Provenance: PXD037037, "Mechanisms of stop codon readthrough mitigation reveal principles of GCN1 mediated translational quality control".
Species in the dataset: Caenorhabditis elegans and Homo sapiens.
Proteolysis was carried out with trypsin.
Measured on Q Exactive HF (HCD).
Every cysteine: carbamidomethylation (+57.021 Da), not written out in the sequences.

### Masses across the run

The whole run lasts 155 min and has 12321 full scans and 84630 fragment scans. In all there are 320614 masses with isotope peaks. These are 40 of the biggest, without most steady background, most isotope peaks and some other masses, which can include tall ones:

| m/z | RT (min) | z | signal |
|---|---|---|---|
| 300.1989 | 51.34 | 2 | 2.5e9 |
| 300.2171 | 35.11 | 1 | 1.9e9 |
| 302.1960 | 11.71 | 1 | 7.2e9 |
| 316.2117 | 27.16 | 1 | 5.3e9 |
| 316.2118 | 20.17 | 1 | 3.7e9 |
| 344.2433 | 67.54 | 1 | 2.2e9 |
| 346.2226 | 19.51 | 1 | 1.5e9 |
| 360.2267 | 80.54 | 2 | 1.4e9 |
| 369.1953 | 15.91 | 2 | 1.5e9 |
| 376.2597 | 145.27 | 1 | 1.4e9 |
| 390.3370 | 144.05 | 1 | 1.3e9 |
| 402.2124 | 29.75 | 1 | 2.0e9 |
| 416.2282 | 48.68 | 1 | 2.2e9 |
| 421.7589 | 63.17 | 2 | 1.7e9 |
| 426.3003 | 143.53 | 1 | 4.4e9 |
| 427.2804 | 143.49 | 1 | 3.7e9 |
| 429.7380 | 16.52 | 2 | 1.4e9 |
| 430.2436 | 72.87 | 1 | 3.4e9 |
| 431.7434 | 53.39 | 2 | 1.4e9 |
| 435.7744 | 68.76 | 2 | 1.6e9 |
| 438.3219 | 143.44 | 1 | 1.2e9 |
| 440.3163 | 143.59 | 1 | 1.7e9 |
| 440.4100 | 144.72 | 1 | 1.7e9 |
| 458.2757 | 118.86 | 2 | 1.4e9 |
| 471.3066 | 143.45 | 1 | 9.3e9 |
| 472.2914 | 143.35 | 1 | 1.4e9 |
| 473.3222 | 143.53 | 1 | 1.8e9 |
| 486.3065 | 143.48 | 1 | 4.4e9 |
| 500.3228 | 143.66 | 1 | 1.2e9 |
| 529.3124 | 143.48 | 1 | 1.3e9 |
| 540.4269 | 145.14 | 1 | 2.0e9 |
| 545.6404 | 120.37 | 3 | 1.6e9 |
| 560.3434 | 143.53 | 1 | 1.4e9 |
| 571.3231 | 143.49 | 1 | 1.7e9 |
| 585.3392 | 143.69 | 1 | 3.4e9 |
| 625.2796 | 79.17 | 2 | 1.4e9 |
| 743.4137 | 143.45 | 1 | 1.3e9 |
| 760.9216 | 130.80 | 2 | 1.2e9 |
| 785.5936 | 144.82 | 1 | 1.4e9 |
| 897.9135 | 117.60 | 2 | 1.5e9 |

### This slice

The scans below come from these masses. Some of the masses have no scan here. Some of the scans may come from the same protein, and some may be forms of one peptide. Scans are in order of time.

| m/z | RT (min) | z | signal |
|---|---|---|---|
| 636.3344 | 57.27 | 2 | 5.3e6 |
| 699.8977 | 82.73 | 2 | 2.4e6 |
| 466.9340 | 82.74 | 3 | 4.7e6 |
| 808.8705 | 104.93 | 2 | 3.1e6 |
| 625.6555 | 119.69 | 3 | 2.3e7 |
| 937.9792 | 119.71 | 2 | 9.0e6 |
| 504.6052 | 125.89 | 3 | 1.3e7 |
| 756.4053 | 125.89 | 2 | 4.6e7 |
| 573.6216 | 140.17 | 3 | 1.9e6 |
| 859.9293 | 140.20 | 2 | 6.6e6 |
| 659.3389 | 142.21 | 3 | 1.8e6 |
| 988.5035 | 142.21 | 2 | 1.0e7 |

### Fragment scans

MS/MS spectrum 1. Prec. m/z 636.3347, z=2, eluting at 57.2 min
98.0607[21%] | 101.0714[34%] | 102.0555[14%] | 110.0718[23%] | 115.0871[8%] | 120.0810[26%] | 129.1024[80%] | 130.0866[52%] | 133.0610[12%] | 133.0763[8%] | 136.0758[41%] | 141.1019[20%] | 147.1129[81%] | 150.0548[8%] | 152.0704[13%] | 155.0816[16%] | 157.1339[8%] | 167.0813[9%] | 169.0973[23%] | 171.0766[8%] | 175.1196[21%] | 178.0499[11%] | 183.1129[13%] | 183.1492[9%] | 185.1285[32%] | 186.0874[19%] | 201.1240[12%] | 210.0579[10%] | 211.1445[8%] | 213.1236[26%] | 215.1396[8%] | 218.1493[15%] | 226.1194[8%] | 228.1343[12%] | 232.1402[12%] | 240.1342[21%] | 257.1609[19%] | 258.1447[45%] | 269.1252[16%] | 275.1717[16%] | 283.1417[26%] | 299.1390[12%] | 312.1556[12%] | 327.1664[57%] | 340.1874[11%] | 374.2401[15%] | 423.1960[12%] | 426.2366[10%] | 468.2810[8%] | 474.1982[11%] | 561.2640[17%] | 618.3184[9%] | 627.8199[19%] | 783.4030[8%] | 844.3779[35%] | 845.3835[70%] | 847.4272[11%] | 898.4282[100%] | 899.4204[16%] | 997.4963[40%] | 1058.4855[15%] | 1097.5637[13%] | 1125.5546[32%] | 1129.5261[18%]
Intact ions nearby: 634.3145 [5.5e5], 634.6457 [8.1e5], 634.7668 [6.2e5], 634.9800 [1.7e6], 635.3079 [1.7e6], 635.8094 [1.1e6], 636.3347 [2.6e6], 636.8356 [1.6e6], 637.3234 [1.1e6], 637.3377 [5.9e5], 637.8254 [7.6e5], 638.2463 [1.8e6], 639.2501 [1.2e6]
Leading candidate: (pyro)-QVTISRDDVQK - 0.99
Marked peaks:
- 147.11: y1
- 275.17: y2
- 374.24: y3
- 847.43: y7
- 312.16: b3
- 783.40: b7
- 898.43: b8
- 997.50: b9
- 1125.55: b10
- 129.10: y1-H2O
- 130.09: y1-NH3
- 257.16: y2-H2O
- 258.14: y2-NH3
- 183.11: a2
- 1097.56: a10
- 627.82: prec-NH3^2
- 474.20: internal SRDD
- 101.07: Imm-Q

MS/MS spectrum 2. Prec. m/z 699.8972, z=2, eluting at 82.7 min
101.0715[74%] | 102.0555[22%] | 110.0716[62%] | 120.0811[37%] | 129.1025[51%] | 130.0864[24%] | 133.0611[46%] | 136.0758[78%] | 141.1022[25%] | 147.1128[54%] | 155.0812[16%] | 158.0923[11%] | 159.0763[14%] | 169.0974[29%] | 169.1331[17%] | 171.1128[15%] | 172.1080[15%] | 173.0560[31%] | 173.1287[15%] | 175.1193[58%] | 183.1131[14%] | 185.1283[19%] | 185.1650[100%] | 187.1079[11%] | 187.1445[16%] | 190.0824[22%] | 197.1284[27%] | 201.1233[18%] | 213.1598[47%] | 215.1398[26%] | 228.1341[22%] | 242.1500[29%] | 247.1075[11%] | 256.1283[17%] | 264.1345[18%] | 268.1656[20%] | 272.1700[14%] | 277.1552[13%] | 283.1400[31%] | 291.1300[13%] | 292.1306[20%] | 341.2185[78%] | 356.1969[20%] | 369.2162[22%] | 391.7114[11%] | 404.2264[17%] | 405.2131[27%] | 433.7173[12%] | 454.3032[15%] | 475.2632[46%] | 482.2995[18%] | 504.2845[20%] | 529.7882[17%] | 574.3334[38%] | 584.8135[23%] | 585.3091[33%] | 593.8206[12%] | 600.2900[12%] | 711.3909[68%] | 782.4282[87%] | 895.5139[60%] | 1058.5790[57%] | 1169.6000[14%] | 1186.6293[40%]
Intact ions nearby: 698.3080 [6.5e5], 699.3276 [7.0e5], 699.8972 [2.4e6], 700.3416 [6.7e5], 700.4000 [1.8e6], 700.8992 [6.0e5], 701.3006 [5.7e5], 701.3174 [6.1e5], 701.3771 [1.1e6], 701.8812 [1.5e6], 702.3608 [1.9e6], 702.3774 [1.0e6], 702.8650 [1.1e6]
Leading candidate: VIQYLAHVAGATR - 0.99
Marked peaks:
- 175.12: y1
- 404.23: y4
- 475.26: y5
- 574.33: y6
- 711.39: y7
- 356.20: y7^2
- 782.43: y8
- 895.51: y9
- 1058.58: y10
- 529.79: y10^2
- 1186.63: y11
- 593.82: y11^2
- 213.16: b2
- 341.22: b3
- 504.28: b4
- 158.09: y1-NH3
- 1169.60: y11-NH3
- 584.81: y11-H2O^2
- 585.31: y11-NH3^2
- 185.17: a2
- 171.11: internal VA
- 185.13: internal LA
- 228.13: internal VAG
- 242.15: internal IQ
- 264.13: internal QY-CO
- 277.16: internal YL
- 292.13: internal QY
- 405.21: internal IQY
- 101.07: Imm-Q
- 110.07: Imm-H
- 136.08: Imm-Y

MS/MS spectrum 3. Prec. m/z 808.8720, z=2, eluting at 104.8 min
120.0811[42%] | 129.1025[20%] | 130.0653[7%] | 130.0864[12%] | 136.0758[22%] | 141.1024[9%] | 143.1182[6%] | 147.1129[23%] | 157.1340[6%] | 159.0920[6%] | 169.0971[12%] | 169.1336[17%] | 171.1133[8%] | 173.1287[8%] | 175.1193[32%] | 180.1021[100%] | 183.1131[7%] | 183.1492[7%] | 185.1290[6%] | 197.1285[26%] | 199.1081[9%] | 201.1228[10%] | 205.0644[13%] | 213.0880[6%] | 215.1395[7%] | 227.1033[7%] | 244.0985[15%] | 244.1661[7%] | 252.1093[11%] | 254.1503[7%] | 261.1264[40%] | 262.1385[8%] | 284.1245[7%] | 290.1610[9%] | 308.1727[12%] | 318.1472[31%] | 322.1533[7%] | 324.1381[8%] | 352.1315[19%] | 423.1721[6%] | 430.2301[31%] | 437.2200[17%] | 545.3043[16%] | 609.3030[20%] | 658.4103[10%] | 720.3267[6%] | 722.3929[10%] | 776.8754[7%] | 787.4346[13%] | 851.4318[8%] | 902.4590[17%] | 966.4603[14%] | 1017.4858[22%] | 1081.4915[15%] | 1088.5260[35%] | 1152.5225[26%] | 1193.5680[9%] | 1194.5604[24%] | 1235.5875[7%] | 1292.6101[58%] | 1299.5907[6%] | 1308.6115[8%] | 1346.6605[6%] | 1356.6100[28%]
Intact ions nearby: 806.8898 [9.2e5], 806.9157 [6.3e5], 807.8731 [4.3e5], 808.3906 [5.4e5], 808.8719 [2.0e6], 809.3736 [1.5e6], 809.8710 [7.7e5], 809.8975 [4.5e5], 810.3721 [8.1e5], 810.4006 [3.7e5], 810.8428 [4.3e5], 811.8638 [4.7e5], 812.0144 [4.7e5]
Leading candidate: IM(ox)GFADDEISSIM(ox)R - 0.99
Marked peaks:
- 175.12: y1
- 322.15: y2
- 609.30: y5
- 722.39: y6
- 851.43: y7
- 966.46: y8
- 1081.49: y9
- 1152.52: y10
- 1299.59: y11
- 1356.61: y12
- 261.13: b2
- 318.15: b3
- 545.30: y5-CH4SO
- 787.43: y7-CH4SO
- 902.46: y8-CH4SO
- 1017.49: y9-CH4SO
- 1088.53: y10-CH4SO
- 1235.59: y11-CH4SO
- 1292.61: y12-CH4SO
- 197.13: b2-CH4SO
- 254.15: b3-CH4SO
- 776.88: prec-CH4SO^2
- 352.13: internal M(ox)GF
- 423.17: internal M(ox)GFA
- 120.08: Imm-F

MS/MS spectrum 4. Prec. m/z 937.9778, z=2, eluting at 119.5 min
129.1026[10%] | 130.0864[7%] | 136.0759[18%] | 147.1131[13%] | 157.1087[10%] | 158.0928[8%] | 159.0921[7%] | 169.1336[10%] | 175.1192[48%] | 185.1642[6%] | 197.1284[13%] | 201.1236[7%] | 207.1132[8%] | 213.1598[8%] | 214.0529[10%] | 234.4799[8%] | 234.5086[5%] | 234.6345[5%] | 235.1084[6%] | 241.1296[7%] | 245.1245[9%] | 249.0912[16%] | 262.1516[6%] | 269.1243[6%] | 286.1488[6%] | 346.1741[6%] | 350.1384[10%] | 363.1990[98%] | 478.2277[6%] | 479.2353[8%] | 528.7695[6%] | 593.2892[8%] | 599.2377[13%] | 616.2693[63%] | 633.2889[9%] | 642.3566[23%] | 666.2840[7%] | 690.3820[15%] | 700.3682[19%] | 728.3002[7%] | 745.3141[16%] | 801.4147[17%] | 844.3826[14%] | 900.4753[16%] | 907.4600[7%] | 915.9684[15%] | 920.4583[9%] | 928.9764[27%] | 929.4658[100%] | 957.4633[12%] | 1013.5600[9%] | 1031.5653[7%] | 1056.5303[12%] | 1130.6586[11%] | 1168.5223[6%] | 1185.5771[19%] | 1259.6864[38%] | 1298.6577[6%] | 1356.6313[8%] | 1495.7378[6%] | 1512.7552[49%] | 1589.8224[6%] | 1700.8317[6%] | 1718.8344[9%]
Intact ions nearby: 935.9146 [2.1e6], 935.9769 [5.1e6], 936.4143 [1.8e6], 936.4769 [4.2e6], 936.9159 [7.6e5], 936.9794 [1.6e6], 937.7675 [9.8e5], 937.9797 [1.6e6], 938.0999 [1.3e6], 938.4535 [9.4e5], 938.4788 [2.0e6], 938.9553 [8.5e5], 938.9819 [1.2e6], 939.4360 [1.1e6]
Leading candidate: RETNDEVLVELVDTSR - 0.99
Marked peaks:
- 175.12: y1
- 262.15: y2
- 363.20: y3
- 478.23: y4
- 690.38: y6
- 1031.57: y9
- 1130.66: y10
- 1259.69: y11
- 1589.82: y14
- 1718.83: y15
- 286.15: b2
- 616.27: b5
- 745.31: b6
- 844.38: b7
- 957.46: b8
- 479.24: b8^2
- 1056.53: b9
- 528.77: b9^2
- 1185.58: b10
- 593.29: b10^2
- 1298.66: b11
- 1512.76: b13
- 1700.83: b15
- 157.11: y1-H2O
- 158.09: y1-NH3
- 245.12: y2-NH3
- 346.17: y3-NH3
- 801.41: y7-H2O
- 900.48: y8-H2O
- 1013.56: y9-H2O
- 269.12: b2-NH3
- 599.24: b5-NH3
- 1495.74: b13-NH3
- 928.98: prec-H2O^2
- 929.47: prec-NH3^2
- 185.16: internal VL-CO
- 213.16: internal VL

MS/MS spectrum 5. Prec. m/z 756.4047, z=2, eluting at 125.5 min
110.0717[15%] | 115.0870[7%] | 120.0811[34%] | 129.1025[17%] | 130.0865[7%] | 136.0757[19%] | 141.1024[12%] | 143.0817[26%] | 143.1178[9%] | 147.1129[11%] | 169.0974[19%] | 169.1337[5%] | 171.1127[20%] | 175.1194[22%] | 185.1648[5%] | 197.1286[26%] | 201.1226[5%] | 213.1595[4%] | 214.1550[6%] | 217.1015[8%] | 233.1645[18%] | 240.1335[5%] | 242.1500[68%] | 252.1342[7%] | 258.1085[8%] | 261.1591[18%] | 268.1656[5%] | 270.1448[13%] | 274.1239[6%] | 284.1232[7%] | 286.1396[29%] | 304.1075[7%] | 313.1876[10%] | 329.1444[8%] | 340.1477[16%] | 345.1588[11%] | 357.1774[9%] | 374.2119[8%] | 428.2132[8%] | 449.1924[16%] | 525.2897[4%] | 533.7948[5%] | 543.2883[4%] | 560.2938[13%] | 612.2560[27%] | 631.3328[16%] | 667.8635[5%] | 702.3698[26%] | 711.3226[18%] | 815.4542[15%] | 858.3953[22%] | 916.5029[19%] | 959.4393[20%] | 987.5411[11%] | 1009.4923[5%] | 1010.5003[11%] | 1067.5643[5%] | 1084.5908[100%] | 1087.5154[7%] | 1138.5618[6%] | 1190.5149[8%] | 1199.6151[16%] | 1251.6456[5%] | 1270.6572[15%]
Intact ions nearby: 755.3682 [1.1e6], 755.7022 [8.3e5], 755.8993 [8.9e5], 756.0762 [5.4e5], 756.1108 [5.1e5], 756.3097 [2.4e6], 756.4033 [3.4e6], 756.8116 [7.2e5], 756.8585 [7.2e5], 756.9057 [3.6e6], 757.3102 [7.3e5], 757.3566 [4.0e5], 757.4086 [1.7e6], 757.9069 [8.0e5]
Leading candidate: AAVADPATLAAWAQR - 0.99
Marked peaks:
- 175.12: y1
- 374.21: y3
- 560.29: y4
- 631.33: y5
- 702.37: y6
- 815.45: y7
- 916.50: y8
- 987.54: y9
- 1084.59: y10
- 1199.62: y11
- 1270.66: y12
- 143.08: b2
- 242.15: b3
- 313.19: b4
- 428.21: b5
- 1067.56: y10-NH3
- 533.79: y10-H2O^2
- 115.09: a2
- 214.16: a3
- 141.10: internal PA-CO
- 143.12: internal AV-CO
- 169.10: internal PA
- 171.11: internal AV
- 252.13: internal PAT-H2O
- 270.14: internal PAT
- 284.12: internal ADP
- 286.14: internal VAD
- 357.18: internal AVAD

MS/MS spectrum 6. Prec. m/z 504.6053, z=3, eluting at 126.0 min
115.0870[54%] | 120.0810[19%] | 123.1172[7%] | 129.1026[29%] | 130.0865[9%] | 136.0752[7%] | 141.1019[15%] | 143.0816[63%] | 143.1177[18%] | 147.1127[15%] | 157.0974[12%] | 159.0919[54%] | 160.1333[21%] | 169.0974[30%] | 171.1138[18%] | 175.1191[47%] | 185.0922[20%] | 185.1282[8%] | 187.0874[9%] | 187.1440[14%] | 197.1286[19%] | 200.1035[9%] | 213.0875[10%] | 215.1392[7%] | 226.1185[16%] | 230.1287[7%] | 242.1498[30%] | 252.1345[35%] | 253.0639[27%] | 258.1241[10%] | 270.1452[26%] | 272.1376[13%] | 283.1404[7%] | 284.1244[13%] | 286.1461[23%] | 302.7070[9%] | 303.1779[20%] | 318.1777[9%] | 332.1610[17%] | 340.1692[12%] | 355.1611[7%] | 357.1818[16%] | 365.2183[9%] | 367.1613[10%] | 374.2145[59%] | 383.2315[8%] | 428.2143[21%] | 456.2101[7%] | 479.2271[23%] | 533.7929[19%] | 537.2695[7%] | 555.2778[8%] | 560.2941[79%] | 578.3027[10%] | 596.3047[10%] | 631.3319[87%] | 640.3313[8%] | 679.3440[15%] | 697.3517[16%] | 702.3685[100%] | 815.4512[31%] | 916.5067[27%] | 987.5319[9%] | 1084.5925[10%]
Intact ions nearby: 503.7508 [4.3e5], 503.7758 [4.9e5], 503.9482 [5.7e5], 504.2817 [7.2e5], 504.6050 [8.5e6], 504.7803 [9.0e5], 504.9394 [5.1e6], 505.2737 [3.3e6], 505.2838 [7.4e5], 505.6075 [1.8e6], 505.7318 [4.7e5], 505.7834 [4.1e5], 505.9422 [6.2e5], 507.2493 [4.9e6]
Same neutral mass as scan 5, at another charge and at about the same time. The peaks in common include that scan's y3, y4, y5, y6, y7, y8, y9 and y10.
Leading candidate: AAVADPATLAAWAQR - 0.99
Marked peaks:
- 175.12: y1
- 303.18: y2
- 374.21: y3
- 560.29: y4
- 631.33: y5
- 702.37: y6
- 815.45: y7
- 916.51: y8
- 987.53: y9
- 1084.59: y10
- 143.08: b2
- 242.15: b3
- 428.21: b5
- 596.30: b7
- 697.35: b8
- 272.14: y4-NH3^2
- 533.79: y10-H2O^2
- 679.34: b8-H2O
- 115.09: a2
- 141.10: internal PA-CO
- 143.12: internal AV-CO
- 169.10: internal PA
- 171.11: internal AV
- 185.09: internal DP-CO
- 185.13: internal LA
- 187.14: internal TL-CO
- 197.13: internal TL-H2O
- 200.10: internal AQ
- 213.09: internal DP
- 215.14: internal TL
- 230.13: internal AW-CO
- 252.13: internal PAT-H2O
- 258.12: internal AW
- 270.15: internal PAT
- 284.12: internal ADP
- 355.16: internal ADPA
- 383.23: internal PATL
- 159.09: Imm-W

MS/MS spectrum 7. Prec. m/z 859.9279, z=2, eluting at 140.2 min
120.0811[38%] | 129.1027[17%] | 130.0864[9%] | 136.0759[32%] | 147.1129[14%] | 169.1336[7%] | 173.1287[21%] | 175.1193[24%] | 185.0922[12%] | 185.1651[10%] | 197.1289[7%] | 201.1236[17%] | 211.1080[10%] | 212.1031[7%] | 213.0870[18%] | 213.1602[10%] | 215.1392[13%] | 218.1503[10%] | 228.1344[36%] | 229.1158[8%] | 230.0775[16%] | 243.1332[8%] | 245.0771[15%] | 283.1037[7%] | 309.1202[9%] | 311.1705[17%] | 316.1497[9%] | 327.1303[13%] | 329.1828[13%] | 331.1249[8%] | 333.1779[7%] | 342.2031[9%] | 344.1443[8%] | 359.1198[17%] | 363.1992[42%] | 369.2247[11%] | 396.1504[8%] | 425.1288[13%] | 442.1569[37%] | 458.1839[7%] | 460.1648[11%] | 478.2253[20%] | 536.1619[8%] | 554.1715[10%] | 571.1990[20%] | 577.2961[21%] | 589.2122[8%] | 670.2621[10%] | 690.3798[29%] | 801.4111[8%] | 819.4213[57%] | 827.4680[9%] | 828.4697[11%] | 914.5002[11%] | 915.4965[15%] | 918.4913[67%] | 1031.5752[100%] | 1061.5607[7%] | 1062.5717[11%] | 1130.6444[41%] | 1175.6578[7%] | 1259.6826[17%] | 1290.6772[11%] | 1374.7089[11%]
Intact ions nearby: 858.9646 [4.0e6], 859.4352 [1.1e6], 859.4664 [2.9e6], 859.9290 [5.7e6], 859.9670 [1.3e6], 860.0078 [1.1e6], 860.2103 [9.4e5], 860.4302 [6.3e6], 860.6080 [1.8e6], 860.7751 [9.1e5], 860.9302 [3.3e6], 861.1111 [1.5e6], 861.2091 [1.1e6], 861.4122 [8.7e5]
Relative to scan 4, the neutral mass is about 156.10 Da lighter. Recurring here: that scan's y1, y3, y4, y6, y9, y10 and y11. Moved by the same mass: that scan's b5 to 460.16 (b4 here), b6 to 589.21 (b5 here).
Leading candidate: ETNDEVLVELVDTSR - 0.99
Marked peaks:
- 175.12: y1
- 363.20: y3
- 478.23: y4
- 577.30: y5
- 690.38: y6
- 819.42: y7
- 918.49: y8
- 1031.58: y9
- 1130.64: y10
- 1259.68: y11
- 1374.71: y12
- 460.16: b4
- 589.21: b5
- 801.41: y7-H2O
- 213.09: b2-H2O
- 327.13: b3-H2O
- 442.16: b4-H2O
- 571.20: b5-H2O
- 185.17: internal VL-CO
- 213.16: internal VL
- 215.14: internal EL-CO
- 230.08: internal ND
- 243.13: internal EL
- 245.08: internal DE
- 316.15: internal VDT
- 331.12: internal TND
- 342.20: internal EVL
- 344.14: internal DEV
- 359.12: internal NDE

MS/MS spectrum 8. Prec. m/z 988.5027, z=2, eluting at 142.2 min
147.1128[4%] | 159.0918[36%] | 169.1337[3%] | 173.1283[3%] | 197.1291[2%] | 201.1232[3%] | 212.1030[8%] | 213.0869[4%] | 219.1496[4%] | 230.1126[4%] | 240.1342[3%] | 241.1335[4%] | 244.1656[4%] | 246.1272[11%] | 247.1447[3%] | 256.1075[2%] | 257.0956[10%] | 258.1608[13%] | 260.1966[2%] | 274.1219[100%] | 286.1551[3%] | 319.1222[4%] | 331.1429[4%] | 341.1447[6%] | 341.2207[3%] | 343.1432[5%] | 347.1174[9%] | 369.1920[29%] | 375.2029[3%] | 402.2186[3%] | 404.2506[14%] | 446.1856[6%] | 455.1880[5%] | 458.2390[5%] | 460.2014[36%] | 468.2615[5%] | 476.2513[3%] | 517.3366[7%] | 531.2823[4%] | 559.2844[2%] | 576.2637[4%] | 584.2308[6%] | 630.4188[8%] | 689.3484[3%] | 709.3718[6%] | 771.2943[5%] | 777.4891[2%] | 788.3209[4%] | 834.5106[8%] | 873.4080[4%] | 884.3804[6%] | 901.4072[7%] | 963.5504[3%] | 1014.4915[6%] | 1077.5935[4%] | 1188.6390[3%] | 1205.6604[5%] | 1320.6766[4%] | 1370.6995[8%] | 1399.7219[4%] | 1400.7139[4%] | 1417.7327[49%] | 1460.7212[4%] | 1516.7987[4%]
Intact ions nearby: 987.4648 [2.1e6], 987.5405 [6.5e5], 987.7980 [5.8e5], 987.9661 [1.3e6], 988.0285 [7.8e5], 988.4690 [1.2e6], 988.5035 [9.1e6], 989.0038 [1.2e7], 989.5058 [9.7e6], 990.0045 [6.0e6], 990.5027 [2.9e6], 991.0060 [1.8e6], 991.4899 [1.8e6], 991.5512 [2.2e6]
Leading candidate: LCWVPDQNEGFLIGSIK - 0.99
Marked peaks:
- 147.11: y1
- 260.20: y2
- 404.25: y4
- 517.34: y5
- 630.42: y6
- 777.49: y7
- 834.51: y8
- 963.55: y9
- 1077.59: y10
- 1205.66: y11
- 1320.68: y12
- 1417.73: y13
- 709.37: y13^2
- 1516.80: y14
- 274.12: b2
- 460.20: b3
- 1399.72: y13-H2O
- 1400.71: y13-NH3
- 246.13: a2
- 169.13: internal VP-CO
- 173.13: internal SI-CO
- 197.13: internal VP
- 201.12: internal SI
- 213.09: internal PD
- 258.16: internal WV-CO
- 286.16: internal WV
- 319.12: internal CW-CO
- 341.14: internal PDQ
- 347.12: internal CW
- 446.19: internal CWV
- 455.19: internal PDQN
- 584.23: internal PDQNE
- 159.09: Imm-W

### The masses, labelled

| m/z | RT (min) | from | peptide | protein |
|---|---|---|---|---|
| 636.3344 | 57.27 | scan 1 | (pyro)-QVTISRDDVQK | nmy-1 |
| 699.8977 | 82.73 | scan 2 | VIQYLAHVAGATR | nmy-1 |
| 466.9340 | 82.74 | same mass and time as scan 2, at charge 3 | VIQYLAHVAGATR | nmy-1 |
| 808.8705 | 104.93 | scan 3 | IM(ox)GFADDEISSIM(ox)R | nmy-1 |
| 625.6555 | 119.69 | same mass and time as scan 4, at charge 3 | RETNDEVLVELVDTSR | nmy-1 |
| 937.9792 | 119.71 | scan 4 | RETNDEVLVELVDTSR | nmy-1 |
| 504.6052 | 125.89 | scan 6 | AAVADPATLAAWAQR | nmy-1 |
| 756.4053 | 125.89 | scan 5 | AAVADPATLAAWAQR | nmy-1 |
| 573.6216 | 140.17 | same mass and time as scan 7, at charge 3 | ETNDEVLVELVDTSR | nmy-1 |
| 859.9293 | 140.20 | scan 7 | ETNDEVLVELVDTSR | nmy-1 |
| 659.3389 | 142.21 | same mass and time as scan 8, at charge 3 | LCWVPDQNEGFLIGSIK | nmy-1 |
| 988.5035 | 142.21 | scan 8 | LCWVPDQNEGFLIGSIK | nmy-1 |

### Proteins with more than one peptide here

- Scans 1, 2, 3, 4, 5, 6, 7 and 8: 7 peptides of Myosin-11 (nmy-1, Q20641). These scans cover residues 12-26, 28-71, 184-196 and 342-355 of its 1963 residues.